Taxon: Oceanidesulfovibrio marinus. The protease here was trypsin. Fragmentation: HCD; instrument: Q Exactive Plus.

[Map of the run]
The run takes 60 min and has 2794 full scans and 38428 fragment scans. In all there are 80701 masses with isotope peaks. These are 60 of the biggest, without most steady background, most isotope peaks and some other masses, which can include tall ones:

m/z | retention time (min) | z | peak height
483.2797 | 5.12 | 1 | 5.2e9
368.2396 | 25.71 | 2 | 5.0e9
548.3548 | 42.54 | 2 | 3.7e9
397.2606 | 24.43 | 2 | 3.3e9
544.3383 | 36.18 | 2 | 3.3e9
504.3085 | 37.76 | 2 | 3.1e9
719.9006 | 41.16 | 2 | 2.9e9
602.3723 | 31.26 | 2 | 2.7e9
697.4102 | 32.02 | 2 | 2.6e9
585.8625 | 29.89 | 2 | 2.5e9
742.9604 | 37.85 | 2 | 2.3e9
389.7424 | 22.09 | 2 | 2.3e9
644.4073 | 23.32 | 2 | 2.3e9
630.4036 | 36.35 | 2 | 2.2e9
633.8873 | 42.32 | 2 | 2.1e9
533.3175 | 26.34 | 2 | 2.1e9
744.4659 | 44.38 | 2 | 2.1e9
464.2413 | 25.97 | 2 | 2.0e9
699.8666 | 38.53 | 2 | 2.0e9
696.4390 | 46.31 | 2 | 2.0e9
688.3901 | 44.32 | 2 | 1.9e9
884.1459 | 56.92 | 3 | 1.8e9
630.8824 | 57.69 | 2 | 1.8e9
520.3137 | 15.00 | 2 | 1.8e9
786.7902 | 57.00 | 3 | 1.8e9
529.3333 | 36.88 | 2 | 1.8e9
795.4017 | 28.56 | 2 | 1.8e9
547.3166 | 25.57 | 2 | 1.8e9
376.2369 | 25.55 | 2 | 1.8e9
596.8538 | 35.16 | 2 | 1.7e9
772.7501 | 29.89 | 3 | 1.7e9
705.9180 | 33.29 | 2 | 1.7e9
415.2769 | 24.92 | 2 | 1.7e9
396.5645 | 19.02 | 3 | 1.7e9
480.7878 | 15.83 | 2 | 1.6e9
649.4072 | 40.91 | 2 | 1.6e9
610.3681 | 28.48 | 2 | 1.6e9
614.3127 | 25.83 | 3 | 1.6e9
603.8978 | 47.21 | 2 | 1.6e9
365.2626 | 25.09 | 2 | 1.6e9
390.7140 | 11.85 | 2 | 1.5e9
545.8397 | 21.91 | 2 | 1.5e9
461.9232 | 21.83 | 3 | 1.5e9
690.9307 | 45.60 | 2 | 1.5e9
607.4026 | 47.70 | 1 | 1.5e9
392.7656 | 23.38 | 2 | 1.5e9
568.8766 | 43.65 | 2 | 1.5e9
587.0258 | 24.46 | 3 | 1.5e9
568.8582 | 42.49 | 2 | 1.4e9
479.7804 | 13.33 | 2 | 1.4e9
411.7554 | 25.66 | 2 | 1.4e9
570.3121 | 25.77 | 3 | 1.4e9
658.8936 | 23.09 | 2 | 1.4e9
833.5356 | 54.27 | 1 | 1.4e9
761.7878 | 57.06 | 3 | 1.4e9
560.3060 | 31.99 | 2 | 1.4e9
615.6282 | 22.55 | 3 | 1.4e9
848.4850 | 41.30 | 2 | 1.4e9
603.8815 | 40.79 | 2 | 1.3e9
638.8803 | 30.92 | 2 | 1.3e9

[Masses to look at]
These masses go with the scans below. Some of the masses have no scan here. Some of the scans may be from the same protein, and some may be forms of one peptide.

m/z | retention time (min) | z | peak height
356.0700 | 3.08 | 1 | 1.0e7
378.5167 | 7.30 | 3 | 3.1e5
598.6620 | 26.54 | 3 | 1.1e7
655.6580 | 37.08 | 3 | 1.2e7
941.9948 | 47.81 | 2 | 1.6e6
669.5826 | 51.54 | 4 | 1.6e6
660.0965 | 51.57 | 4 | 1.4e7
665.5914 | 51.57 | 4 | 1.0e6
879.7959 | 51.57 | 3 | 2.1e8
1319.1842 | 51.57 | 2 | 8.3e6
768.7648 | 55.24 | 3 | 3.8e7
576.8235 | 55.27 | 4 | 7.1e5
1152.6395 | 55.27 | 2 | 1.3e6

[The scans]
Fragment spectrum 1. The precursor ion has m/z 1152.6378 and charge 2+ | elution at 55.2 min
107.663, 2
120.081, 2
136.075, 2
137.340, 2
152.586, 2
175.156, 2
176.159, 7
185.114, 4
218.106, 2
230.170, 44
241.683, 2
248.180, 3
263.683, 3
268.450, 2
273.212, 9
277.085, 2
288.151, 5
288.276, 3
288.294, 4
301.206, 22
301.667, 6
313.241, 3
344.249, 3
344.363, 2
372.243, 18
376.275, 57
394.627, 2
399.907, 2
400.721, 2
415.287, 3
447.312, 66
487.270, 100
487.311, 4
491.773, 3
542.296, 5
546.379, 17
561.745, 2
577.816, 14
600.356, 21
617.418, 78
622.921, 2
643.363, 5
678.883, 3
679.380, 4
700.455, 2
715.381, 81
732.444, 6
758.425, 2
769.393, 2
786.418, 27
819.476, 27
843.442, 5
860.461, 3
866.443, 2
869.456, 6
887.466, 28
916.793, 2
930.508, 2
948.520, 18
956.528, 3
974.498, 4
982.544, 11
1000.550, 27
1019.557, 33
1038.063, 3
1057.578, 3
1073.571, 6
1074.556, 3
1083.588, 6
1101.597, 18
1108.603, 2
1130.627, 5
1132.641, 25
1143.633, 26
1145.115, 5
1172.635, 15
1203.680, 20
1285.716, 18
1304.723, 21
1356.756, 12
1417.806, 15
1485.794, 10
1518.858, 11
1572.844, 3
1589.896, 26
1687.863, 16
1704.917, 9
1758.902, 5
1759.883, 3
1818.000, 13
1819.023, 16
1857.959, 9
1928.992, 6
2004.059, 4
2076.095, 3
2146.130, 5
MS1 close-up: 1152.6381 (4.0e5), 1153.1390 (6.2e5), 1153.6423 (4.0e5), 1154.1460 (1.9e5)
ID: [+229.1629]-AADLDATLTALAESDAVAK[+229.1629] (very high)
Source protein: Glycosyltransferase family 2 protein (E8L03_01170, A0ABX6NDF1)
Peak identities: 376.28 [y1]; 447.31 [y2]; 546.38 [y3]; 617.42 [y4]; 732.44 [y5]; 819.48 [y6]; 948.52 [y7]; 1019.56 [y8]; 1132.64 [y9]; 1203.68 [y10]; 1304.72 [y11]; 1417.81 [y12]; 1518.86 [y13]; 1589.90 [y14]; 1704.92 [y15]; 1818.00 [y16]; 2004.06 [y18]; 301.21 [b1]; 372.24 [b2]; 487.27 [b3]; 600.36 [b4]; 715.38 [b5]; 786.42 [b6]; 887.47 [b7]; 1000.55 [b8]; 1101.60 [b9]; 1172.64 [b10]; 1285.72 [b11]; 1356.76 [b12]; 1485.79 [b13]; 1687.86 [b15]; 1758.90 [b16]; 1857.96 [b17]; 1928.99 [b18]; 930.51 [y7-H2O]; 869.46 [b7-H2O]; 982.54 [b8-H2O]; 1083.59 [b9-H2O]; 273.21 [a1]; 344.25 [a2]; 758.43 [a6]; 1143.63 [prec-H2O(2+)]; 230.17 [intact tag]

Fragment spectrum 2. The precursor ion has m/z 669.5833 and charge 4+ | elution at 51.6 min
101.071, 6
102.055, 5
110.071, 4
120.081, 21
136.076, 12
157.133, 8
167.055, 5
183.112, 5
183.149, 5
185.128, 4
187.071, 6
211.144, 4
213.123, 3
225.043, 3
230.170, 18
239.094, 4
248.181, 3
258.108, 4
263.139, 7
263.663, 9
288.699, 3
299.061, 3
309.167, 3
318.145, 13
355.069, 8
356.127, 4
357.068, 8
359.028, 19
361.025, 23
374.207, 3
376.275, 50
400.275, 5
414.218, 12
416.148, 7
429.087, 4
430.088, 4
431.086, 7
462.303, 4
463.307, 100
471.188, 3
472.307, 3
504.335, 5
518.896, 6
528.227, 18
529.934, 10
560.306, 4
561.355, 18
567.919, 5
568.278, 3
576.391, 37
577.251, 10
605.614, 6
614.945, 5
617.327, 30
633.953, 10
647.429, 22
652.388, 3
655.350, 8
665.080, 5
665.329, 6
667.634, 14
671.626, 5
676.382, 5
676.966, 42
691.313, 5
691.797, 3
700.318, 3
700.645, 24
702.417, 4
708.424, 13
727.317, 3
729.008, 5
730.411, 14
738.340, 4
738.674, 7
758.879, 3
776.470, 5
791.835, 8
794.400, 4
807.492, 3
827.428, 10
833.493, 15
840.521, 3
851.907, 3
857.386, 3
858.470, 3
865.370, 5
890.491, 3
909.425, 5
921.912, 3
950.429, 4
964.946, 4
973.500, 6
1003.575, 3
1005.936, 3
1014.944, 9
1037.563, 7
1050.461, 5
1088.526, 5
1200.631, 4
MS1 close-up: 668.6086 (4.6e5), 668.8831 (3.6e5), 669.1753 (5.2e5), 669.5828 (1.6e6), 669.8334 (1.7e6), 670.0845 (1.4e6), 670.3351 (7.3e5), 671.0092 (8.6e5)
ID: [+229.1629]-GLC[+57.0215]GLQDDAGQAEFLGEALSK[+229.1629] and a calcium ion in place of two protons (+37.947 Da), position not fixed by the fragments (high)
Source protein: Uncharacterized protein (DQK91_09305, A0A6P1ZHN8)
Peak identities: 376.28 [y1]; 463.31 [y2]; 576.39 [y3]; 288.70 [y3(2+)]; 647.43 [y4]; 776.47 [y5]; 833.49 [y6]; 758.88 [y12(2+)]; 794.40 [y13(2+)]; 851.91 [y14(2+)]; 909.43 [y15(2+)]; 400.28 [b2]; 560.31 [b3]; 617.33 [b4]; 730.41 [b5]; 858.47 [b6]; 973.50 [b7]; 1088.53 [b8]; 964.95 [y16-NH3(2+)]; 702.42 [a5]; 665.08 [prec-H2O(4+)]; 665.33 [prec-NH3(4+)]; 258.11 [internal GEA]; 101.07 [imm Q]; 102.06 [imm E]; 120.08 [imm F]; 230.17 [intact tag]

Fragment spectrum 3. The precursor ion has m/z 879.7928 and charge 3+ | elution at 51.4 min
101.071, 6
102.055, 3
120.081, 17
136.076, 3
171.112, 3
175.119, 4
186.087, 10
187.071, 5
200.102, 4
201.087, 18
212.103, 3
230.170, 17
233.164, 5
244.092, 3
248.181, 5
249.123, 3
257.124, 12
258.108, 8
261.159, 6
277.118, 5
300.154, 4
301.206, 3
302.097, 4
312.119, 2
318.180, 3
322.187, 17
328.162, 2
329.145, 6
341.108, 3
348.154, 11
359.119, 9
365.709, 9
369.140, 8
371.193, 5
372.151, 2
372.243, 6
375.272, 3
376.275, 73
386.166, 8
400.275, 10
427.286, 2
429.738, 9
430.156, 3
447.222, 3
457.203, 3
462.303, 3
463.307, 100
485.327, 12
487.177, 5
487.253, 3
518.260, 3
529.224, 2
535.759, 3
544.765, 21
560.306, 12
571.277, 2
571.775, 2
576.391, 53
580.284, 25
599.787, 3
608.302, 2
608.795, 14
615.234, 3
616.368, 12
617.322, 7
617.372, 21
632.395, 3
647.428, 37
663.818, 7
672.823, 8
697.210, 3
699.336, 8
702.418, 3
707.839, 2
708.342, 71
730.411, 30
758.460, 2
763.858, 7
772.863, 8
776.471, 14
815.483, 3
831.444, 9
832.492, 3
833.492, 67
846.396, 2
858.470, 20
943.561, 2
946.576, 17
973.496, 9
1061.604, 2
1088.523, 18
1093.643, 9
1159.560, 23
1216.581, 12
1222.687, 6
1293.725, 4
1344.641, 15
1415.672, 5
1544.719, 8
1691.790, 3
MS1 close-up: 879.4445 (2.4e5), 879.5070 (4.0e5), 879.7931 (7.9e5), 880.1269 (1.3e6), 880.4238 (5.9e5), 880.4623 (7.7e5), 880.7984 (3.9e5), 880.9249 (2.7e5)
Compared with scan 2, this peptide measures about 37.95 Da lighter. The peaks in common include that scan's b7, b8, y1, y2, y3, y4, y5 and y6.
ID: [+229.1629]-GLC[+57.0215]GLQDDAGQAEFLGEALSK[+229.1629] (very high)
Source protein: Uncharacterized protein (DQK91_09305, A0A6P1ZHN8)
Peak identities: 376.28 [y1]; 463.31 [y2]; 576.39 [y3]; 647.43 [y4]; 776.47 [y5]; 833.49 [y6]; 946.58 [y7]; 1093.64 [y8]; 1222.69 [y9]; 1293.73 [y10]; 400.28 [b2]; 560.31 [b3]; 617.32 [b4]; 730.41 [b5]; 858.47 [b6]; 973.50 [b7]; 1088.52 [b8]; 1159.56 [b9]; 1216.58 [b10]; 1344.64 [b11]; 1415.67 [b12]; 1544.72 [b13]; 1691.79 [b14]; 758.46 [y5-H2O]; 815.48 [y6-H2O]; 702.42 [a5]; 171.11 [internal GL]; 186.09 [internal GQ]; 187.07 [internal DA]; 200.10 [internal QA]; 201.09 [internal AE]; 233.16 [internal FL-CO]; 244.09 [internal QD]; 249.12 [internal EF-CO]; 257.12 [internal AGQ]; 258.11 [internal GEA]; 261.16 [internal FL]; 277.12 [internal EF]; 300.15 [internal LGE]; 302.10 [internal DDA]; 318.18 [internal FLG]; 328.16 [internal AGQA]; 329.15 [internal QAE]; 348.15 [internal AEF]; 359.12 [internal QDD]; 371.19 [internal LGEA]; 372.15 [internal DAGQ]; 386.17 [internal GQAE]; 430.16 [internal QDDA]; 447.22 [internal EFLG]; 101.07 [imm Q]; 102.06 [imm E]; 120.08 [imm F]; 230.17 [intact tag]

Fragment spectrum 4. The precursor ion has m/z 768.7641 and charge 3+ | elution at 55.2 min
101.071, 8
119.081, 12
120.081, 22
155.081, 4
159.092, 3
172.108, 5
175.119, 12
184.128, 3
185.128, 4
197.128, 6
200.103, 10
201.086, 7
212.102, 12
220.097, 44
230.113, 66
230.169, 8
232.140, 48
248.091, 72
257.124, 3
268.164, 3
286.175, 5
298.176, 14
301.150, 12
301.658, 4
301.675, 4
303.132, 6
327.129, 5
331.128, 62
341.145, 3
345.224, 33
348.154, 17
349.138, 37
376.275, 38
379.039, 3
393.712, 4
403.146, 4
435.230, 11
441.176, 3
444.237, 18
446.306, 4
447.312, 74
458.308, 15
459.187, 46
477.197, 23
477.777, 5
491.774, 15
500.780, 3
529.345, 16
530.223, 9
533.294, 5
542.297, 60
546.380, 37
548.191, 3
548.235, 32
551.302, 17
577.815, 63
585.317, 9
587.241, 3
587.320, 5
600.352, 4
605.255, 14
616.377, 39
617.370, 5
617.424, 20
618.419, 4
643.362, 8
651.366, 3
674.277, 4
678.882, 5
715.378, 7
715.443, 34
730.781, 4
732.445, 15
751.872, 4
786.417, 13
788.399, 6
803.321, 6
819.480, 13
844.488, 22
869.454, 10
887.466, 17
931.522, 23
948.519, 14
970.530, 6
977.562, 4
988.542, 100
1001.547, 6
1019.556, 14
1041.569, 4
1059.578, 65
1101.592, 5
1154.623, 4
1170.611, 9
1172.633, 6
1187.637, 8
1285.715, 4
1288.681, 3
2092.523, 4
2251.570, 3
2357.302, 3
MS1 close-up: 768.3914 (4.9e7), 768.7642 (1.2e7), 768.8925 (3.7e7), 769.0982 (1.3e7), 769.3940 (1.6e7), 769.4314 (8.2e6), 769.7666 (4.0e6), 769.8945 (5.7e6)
Same neutral mass as scan 1, in a different charge state and at about the same time. Recurring here: that scan's b11, y1, y2, y3, y5, y6, y7 and y8.
ID: [+229.1629]-AADLDATLTALAESDAVAK[+229.1629] (very high)
Source protein: Glycosyltransferase family 2 protein (E8L03_01170, A0ABX6NDF1)
Peak identities: 376.28 [y1]; 447.31 [y2]; 546.38 [y3]; 732.45 [y5]; 819.48 [y6]; 948.52 [y7]; 1019.56 [y8]; 600.35 [b4]; 715.38 [b5]; 786.42 [b6]; 887.47 [b7]; 1101.59 [b9]; 1172.63 [b10]; 1285.72 [b11]; 1001.55 [y8-H2O]; 869.45 [b7-H2O]; 1154.62 [b10-H2O]; 230.17 [intact tag]

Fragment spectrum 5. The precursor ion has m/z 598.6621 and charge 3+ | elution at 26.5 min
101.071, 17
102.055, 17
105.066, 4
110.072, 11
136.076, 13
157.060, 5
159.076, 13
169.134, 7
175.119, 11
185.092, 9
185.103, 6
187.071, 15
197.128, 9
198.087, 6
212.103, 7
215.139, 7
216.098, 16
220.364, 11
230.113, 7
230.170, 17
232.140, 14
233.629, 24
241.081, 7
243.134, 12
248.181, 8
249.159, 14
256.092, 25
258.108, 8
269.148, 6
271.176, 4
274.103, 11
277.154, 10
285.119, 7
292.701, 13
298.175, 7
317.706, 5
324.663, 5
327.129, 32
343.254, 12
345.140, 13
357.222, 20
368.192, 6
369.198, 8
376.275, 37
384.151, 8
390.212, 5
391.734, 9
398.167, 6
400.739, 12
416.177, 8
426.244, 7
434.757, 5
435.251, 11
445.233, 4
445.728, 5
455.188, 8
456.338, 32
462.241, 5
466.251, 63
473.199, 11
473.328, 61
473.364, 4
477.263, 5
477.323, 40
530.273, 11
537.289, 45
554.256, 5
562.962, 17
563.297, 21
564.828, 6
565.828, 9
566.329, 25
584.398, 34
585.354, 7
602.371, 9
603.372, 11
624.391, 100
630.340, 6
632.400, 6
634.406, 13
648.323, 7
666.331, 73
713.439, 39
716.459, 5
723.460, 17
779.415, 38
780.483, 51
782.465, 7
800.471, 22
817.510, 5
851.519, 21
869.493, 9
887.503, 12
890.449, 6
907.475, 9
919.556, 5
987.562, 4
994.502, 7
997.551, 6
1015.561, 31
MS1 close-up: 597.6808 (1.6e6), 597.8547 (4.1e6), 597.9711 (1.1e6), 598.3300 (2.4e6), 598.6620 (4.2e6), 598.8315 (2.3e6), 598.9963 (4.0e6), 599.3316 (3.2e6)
ID: [+229.1629]-LLQESSQIEAPHGR (very high)
Source protein: Potassium transporter KefB (E8L03_20245, A0ABX6NKB2)
Peak identities: 175.12 [y1]; 232.14 [y2]; 369.20 [y3]; 185.10 [y3(2+)]; 466.25 [y4]; 233.63 [y4(2+)]; 537.29 [y5]; 269.15 [y5(2+)]; 666.33 [y6]; 779.42 [y7]; 390.21 [y7(2+)]; 907.48 [y8]; 994.50 [y9]; 343.25 [b1]; 456.34 [b2]; 584.40 [b3]; 713.44 [b4]; 800.47 [b5]; 887.50 [b6]; 1015.56 [b7]; 648.32 [y6-H2O]; 324.66 [y6-H2O(2+)]; 890.45 [y8-NH3]; 445.23 [y8-H2O(2+)]; 445.73 [y8-NH3(2+)]; 782.47 [b5-H2O]; 869.49 [b6-H2O]; 997.55 [b7-H2O]; 987.56 [a7]; 327.13 [internal QES-H2O]; 345.14 [internal QES]; 101.07 [imm Q]; 102.06 [imm E]; 110.07 [imm H]; 230.17 [intact tag]

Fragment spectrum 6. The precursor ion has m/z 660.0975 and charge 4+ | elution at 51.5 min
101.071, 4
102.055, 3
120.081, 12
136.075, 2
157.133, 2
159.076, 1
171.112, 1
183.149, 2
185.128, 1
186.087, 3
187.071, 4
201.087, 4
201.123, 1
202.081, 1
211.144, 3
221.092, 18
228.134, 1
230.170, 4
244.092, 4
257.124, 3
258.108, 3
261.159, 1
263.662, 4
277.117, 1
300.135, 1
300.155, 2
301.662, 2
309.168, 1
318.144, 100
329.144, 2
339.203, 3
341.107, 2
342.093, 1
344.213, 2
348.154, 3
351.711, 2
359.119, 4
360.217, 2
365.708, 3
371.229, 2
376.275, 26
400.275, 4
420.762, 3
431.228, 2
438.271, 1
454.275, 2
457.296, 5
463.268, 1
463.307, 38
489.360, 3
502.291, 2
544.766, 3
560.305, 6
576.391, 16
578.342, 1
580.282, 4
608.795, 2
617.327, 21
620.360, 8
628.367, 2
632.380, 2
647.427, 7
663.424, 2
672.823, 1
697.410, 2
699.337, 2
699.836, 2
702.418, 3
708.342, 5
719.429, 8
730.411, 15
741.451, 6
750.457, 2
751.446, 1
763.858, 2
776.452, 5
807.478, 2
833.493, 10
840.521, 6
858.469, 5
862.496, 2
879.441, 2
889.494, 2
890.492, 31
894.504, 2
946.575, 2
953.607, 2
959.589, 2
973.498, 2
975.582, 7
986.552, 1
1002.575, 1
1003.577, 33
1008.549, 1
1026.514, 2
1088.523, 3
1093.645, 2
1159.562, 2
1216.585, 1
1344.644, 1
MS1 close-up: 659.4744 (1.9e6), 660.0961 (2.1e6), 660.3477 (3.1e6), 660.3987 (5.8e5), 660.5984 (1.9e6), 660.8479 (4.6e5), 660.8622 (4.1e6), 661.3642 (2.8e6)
The same neutral mass as scan 3, at another charge and at about the same time. The peaks in common include that scan's b11, y1, y2, y3, y4, y6, y7 and y8.
ID: [+229.1629]-GLC[+57.0215]GLQDDAGQAEFLGEALSK[+229.1629] (very high)
Source protein: Uncharacterized protein (DQK91_09305, A0A6P1ZHN8)
Peak identities: 376.28 [y1]; 463.31 [y2]; 576.39 [y3]; 647.43 [y4]; 833.49 [y6]; 946.58 [y7]; 1093.65 [y8]; 400.28 [b2]; 560.31 [b3]; 617.33 [b4]; 730.41 [b5]; 858.47 [b6]; 973.50 [b7]; 1088.52 [b8]; 1159.56 [b9]; 1216.59 [b10]; 1344.64 [b11]; 702.42 [a5]; 244.09 [internal DAG]; 257.12 [internal AGQ]; 258.11 [internal GEA]; 300.16 [internal LGE]; 329.14 [internal QAE]; 348.15 [internal AEF]; 359.12 [internal QDD]; 101.07 [imm Q]; 102.06 [imm E]; 120.08 [imm F]; 230.17 [intact tag]

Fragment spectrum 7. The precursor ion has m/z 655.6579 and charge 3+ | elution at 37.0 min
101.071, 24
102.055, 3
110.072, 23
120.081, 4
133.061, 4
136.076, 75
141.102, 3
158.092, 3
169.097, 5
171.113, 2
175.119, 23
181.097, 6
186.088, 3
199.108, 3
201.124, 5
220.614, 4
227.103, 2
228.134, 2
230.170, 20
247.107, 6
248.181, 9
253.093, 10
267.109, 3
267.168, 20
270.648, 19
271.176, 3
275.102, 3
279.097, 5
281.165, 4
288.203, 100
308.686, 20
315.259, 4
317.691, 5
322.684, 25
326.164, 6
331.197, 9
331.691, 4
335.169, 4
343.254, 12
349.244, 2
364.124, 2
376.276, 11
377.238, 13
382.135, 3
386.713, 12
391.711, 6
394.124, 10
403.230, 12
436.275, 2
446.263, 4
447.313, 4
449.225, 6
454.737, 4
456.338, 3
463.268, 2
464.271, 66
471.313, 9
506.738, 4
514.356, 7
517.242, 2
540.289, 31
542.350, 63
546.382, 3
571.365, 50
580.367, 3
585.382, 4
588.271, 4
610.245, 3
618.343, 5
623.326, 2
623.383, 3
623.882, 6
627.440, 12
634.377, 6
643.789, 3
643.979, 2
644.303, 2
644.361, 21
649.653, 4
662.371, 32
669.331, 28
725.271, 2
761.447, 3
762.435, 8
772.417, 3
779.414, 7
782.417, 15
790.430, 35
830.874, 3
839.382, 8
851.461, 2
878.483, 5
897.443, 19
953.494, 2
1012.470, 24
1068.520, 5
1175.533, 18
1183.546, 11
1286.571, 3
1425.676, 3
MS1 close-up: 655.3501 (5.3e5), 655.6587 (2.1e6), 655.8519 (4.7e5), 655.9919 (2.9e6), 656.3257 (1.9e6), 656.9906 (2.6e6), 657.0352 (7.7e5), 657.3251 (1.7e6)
ID: [+229.1629]-FSPTQYDDLEHDLR (very high)
Source protein: Glycosyltransferase family 2 protein (E8L03_01170, A0ABX6NDF1)
Peak identities: 175.12 [y1]; 288.20 [y2]; 403.23 [y3]; 540.29 [y4]; 270.65 [y4(2+)]; 669.33 [y5]; 335.17 [y5(2+)]; 782.42 [y6]; 391.71 [y6(2+)]; 897.44 [y7]; 449.23 [y7(2+)]; 1012.47 [y8]; 506.74 [y8(2+)]; 1175.53 [y9]; 588.27 [y9(2+)]; 377.24 [b1]; 464.27 [b2]; 662.37 [b4]; 790.43 [b5]; 953.49 [b6]; 1068.52 [b7]; 1183.55 [b8]; 1425.68 [b10]; 839.38 [b12(2+)]; 158.09 [y1-NH3]; 271.18 [y2-NH3]; 326.16 [y5-H2O(2+)]; 1286.57 [y10-NH3]; 643.79 [y10-NH3(2+)]; 446.26 [b2-H2O]; 644.36 [b4-H2O]; 772.42 [b5-H2O]; 830.87 [b12-NH3(2+)]; 349.24 [a1]; 436.28 [a2]; 634.38 [a4]; 762.44 [a5]; 649.65 [prec-H2O(3+)]; 171.11 [internal PT-CO]; 181.10 [internal PT-H2O]; 199.11 [internal PT]; 253.09 [internal HD]; 267.11 [internal EH]; 279.10 [internal YD]; 364.12 [internal EHD-H2O]; 382.14 [internal EHD]; 394.12 [internal YDD]; 101.07 [imm Q]; 102.06 [imm E]; 110.07 [imm H]; 120.08 [imm F]; 136.08 [imm Y]; 230.17 [intact tag]

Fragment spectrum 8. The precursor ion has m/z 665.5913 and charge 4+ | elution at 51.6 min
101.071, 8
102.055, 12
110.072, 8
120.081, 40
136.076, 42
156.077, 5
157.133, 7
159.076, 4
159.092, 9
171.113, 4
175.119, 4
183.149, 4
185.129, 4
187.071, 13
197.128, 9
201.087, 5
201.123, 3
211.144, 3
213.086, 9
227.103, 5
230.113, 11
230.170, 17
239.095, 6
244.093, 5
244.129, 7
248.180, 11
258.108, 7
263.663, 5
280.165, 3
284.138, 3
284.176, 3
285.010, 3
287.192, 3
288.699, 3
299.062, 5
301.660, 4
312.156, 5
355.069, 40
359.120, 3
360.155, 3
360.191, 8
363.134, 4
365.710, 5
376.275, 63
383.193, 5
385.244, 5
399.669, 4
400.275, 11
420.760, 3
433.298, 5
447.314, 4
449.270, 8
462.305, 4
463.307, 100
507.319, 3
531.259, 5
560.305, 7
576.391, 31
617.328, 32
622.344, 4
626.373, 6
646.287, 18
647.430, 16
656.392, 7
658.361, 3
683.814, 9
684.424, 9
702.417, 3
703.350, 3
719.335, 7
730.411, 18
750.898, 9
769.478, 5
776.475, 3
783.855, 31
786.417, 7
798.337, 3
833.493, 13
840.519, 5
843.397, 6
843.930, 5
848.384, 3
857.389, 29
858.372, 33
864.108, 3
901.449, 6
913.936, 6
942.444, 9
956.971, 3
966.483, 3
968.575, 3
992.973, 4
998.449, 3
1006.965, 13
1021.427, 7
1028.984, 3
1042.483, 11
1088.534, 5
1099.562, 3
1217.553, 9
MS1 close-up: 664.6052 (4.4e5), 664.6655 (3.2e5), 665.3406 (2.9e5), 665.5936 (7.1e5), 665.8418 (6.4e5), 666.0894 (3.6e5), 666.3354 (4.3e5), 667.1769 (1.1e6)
Compared with scan 6, the neutral mass is about 21.98 Da heavier. Shared peaks include that scan's b4, b5, b8, y1, y2, y3, y4 and y6.
ID: [+229.1629]-GLC[+57.0215]GLQDDAGQAEFLGEALSK[+229.1629] + a sodium ion in place of a proton (+21.982 Da) (site open) (high)
Source protein: Uncharacterized protein (DQK91_09305, A0A6P1ZHN8)
Peak identities: 376.28 [y1]; 463.31 [y2]; 576.39 [y3]; 288.70 [y3(2+)]; 647.43 [y4]; 776.48 [y5]; 833.49 [y6]; 658.36 [y10(2+)]; 750.90 [y12(2+)]; 786.42 [y13(2+)]; 843.93 [y14(2+)]; 901.45 [y15(2+)]; 287.19 [b1]; 400.28 [b2]; 560.31 [b3]; 617.33 [b4]; 730.41 [b5]; 1088.53 [b8]; 702.42 [a5]; 244.09 [internal DAG]; 258.11 [internal GEA]; 359.12 [internal QDD]; 101.07 [imm Q]; 102.06 [imm E]; 120.08 [imm F]; 230.17 [intact tag]

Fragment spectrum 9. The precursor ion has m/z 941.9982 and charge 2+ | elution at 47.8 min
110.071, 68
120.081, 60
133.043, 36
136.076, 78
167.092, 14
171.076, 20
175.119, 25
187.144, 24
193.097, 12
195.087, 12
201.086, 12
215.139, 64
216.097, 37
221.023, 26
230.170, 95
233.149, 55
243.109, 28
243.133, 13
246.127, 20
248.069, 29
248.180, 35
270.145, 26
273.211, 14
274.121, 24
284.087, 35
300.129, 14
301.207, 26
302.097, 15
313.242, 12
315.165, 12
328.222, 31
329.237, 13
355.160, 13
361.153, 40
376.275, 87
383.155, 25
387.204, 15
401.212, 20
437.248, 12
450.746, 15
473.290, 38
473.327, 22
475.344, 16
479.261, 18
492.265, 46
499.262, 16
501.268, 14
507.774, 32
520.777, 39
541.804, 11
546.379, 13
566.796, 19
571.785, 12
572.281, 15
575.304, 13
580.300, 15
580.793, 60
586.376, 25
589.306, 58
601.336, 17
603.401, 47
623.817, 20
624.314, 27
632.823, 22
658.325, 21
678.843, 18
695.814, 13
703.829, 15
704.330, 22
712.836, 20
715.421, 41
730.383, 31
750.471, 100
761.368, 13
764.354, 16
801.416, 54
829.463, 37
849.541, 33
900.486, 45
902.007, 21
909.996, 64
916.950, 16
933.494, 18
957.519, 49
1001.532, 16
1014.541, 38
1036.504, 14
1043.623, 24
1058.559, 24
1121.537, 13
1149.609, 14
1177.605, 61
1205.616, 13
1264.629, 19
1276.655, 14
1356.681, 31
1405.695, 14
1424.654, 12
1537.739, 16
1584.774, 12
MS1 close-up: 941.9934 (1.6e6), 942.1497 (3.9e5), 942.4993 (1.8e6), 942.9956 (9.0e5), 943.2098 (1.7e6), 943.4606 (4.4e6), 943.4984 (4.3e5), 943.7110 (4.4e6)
ID: DK[+229.1629]LENQGYSC[+57.0215]LLTL (very high)
Source protein: Adenine phosphoribosyltransferase (apt, A0A6P1ZHR8)
Peak identities: 233.15 [y2]; 473.29 [b2]; 586.38 [b3]; 715.42 [b4]; 829.46 [b5]; 957.52 [b6]; 1014.54 [b7]; 507.77 [b7(2+)]; 1177.61 [b8]; 589.31 [b8(2+)]; 1264.63 [b9]; 632.82 [b9(2+)]; 712.84 [b10(2+)]; 1537.74 [b11]; 215.14 [y2-H2O]; 328.22 [y3-H2O]; 601.34 [y5-H2O]; 1036.50 [y9-H2O]; 499.26 [b7-NH3(2+)]; 580.30 [b8-H2O(2+)]; 580.79 [b8-NH3(2+)]; 623.82 [b9-H2O(2+)]; 624.31 [b9-NH3(2+)]; 703.83 [b10-H2O(2+)]; 704.33 [b10-NH3(2+)]; 1149.61 [a8]; 300.13 [internal NQG]; 361.15 [internal SC[+57.0215]L]; 387.20 [internal C[+57.0215]LL]; 133.04 [imm C(cam)]; 136.08 [imm Y]; 230.17 [intact tag]

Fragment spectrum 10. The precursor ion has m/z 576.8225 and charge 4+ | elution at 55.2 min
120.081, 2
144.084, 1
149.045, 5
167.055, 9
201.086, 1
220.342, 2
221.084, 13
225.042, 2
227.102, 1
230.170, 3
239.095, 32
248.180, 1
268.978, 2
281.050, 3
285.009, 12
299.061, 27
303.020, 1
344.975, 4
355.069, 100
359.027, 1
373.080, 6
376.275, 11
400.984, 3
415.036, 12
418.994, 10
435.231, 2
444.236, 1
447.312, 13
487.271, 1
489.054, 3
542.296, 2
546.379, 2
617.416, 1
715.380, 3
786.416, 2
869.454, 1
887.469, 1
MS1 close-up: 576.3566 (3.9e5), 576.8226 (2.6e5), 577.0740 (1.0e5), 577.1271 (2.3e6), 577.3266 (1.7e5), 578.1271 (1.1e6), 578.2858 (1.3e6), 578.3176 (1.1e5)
The same neutral mass as scan 1, at another charge and at about the same time. Recurring here: that scan's b3, b5, b6, b7, y1, y2, y3 and y4.
ID: [+229.1629]-AADLDATLTALAESDAVAK[+229.1629] (high)
Source protein: Glycosyltransferase family 2 protein (E8L03_01170, A0ABX6NDF1)
Peak identities: 376.28 [y1]; 447.31 [y2]; 546.38 [y3]; 617.42 [y4]; 487.27 [b3]; 715.38 [b5]; 786.42 [b6]; 887.47 [b7]; 869.45 [b7-H2O]; 230.17 [intact tag]

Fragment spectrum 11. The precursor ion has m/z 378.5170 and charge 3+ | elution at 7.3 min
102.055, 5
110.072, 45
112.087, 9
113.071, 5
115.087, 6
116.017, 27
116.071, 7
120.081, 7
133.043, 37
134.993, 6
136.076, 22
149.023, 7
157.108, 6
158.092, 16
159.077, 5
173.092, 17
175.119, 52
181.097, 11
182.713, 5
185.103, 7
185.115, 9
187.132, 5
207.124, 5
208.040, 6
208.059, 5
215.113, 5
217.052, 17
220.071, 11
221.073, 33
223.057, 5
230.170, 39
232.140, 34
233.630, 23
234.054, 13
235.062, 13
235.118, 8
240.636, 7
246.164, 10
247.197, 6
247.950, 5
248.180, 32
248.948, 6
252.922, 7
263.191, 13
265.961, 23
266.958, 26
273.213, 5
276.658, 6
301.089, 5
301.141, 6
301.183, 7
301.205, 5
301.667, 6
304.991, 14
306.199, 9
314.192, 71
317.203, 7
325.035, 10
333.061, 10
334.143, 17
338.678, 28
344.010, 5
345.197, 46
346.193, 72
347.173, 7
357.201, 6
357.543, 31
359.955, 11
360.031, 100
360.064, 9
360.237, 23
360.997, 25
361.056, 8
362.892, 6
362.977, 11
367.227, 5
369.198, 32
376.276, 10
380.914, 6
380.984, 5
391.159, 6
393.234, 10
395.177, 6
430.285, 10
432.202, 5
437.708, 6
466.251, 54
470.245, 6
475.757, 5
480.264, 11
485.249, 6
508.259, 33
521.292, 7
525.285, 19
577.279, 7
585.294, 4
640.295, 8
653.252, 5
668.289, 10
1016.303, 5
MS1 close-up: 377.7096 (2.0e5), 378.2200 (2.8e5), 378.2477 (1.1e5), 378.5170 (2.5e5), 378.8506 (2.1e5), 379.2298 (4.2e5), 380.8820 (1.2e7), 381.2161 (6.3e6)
ID: [+229.1629]-DYC[+57.0215]PHGR (very high)
Source protein: DNA mismatch repair protein MutL (mutL, A0ABX6NL73)
Peak identities: 175.12 [y1]; 232.14 [y2]; 369.20 [y3]; 185.10 [y3(2+)]; 466.25 [y4]; 233.63 [y4(2+)]; 395.18 [y6(2+)]; 345.20 [b1]; 508.26 [b2]; 668.29 [b3]; 157.11 [y1-H2O]; 158.09 [y1-NH3]; 215.11 [y2-NH3]; 317.20 [a1]; 480.26 [a2]; 640.30 [a3]; 110.07 [imm H]; 112.09 [imm R-NH3]; 133.04 [imm C(cam)]; 136.08 [imm Y]; 230.17 [intact tag]

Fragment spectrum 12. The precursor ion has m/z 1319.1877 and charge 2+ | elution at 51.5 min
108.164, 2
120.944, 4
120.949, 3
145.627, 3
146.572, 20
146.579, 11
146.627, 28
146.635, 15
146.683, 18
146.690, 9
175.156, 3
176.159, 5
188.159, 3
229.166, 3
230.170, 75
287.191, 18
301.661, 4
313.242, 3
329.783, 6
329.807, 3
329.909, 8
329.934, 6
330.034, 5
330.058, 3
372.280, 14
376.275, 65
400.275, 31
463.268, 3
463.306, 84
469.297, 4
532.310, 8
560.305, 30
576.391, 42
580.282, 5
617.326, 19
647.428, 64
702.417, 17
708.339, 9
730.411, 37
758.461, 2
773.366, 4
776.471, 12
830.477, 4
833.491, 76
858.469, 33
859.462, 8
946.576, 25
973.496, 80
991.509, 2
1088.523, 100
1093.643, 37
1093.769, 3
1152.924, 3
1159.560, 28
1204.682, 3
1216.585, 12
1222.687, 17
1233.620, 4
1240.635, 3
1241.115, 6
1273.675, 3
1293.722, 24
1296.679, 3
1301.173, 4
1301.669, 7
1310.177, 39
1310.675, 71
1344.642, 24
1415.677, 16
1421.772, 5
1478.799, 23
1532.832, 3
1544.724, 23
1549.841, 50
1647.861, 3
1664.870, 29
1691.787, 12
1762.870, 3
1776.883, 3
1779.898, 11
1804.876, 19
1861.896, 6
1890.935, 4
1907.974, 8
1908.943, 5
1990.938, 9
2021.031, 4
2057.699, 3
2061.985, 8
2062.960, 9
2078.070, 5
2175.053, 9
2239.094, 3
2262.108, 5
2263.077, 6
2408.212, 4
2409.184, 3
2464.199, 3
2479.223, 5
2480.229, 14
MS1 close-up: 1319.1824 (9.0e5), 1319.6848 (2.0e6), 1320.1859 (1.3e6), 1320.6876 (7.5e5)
Same neutral mass as scan 6, in a different charge state and at about the same time. Recurring here: that scan's b11, y1, y2, y3, y4, y6, y7 and y8.
ID: [+229.1629]-GLC[+57.0215]GLQDDAGQAEFLGEALSK[+229.1629] (very high)
Source protein: Uncharacterized protein (DQK91_09305, A0A6P1ZHN8)
Peak identities: 376.28 [y1]; 463.31 [y2]; 576.39 [y3]; 647.43 [y4]; 776.47 [y5]; 833.49 [y6]; 946.58 [y7]; 1093.64 [y8]; 1222.69 [y9]; 1293.72 [y10]; 1421.77 [y11]; 1478.80 [y12]; 1549.84 [y13]; 1664.87 [y14]; 1779.90 [y15]; 2021.03 [y17]; 2078.07 [y18]; 287.19 [b1]; 400.28 [b2]; 560.31 [b3]; 617.33 [b4]; 730.41 [b5]; 858.47 [b6]; 973.50 [b7]; 1088.52 [b8]; 1159.56 [b9]; 1216.59 [b10]; 1344.64 [b11]; 1415.68 [b12]; 1544.72 [b13]; 1691.79 [b14]; 1804.88 [b15]; 1861.90 [b16]; 1990.94 [b17]; 2061.99 [b18]; 2175.05 [b19]; 758.46 [y5-H2O]; 1204.68 [y9-H2O]; 1762.87 [y15-NH3]; 1890.94 [y16-NH3]; 372.28 [a2]; 532.31 [a3]; 702.42 [a5]; 830.48 [a6]; 1776.88 [a15]; 1310.18 [prec-H2O(2+)]; 1310.68 [prec-NH3(2+)]; 230.17 [intact tag]

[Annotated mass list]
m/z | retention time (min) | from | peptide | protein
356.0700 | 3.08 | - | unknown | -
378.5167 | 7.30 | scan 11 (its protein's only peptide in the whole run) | [+229.1629]-DYC[+57.0215]PHGR | mutL (rests on one peptide)
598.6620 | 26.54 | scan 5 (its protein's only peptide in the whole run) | [+229.1629]-LLQESSQIEAPHGR | Potassium transporter KefB (A0ABX6NKB2) (rests on one peptide)
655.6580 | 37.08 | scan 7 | [+229.1629]-FSPTQYDDLEHDLR | Glycosyltransferase family 2 protein (A0ABX6NDF1)
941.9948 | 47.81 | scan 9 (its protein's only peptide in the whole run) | DK[+229.1629]LENQGYSC[+57.0215]LLTL | apt (rests on one peptide)
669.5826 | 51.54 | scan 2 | [+229.1629]-GLC[+57.0215]GLQDDAGQAEFLGEALSK[+229.1629], carrying a calcium ion in place of two protons (+37.947 Da) at an undetermined site | Uncharacterized protein (A0A6P1ZHN8)
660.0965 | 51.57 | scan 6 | [+229.1629]-GLC[+57.0215]GLQDDAGQAEFLGEALSK[+229.1629] | Uncharacterized protein (A0A6P1ZHN8)
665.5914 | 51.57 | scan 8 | [+229.1629]-GLC[+57.0215]GLQDDAGQAEFLGEALSK[+229.1629] plus a sodium ion in place of a proton (+21.982 Da), site not determined | Uncharacterized protein (A0A6P1ZHN8)
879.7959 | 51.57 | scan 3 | [+229.1629]-GLC[+57.0215]GLQDDAGQAEFLGEALSK[+229.1629] | Uncharacterized protein (A0A6P1ZHN8)
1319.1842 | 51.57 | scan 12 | [+229.1629]-GLC[+57.0215]GLQDDAGQAEFLGEALSK[+229.1629] | Uncharacterized protein (A0A6P1ZHN8)
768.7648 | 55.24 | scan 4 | [+229.1629]-AADLDATLTALAESDAVAK[+229.1629] | Glycosyltransferase family 2 protein (A0ABX6NDF1)
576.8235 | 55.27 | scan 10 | [+229.1629]-AADLDATLTALAESDAVAK[+229.1629] | Glycosyltransferase family 2 protein (A0ABX6NDF1)
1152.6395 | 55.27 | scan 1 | [+229.1629]-AADLDATLTALAESDAVAK[+229.1629] | Glycosyltransferase family 2 protein (A0ABX6NDF1)

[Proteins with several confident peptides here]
- Scans 1, 4, 7 and 10: 2 peptides of Glycosyltransferase family 2 protein (E8L03_01170, A0ABX6NDF1). These scans cover residues 268-286 and 468-481 of its 563 residues.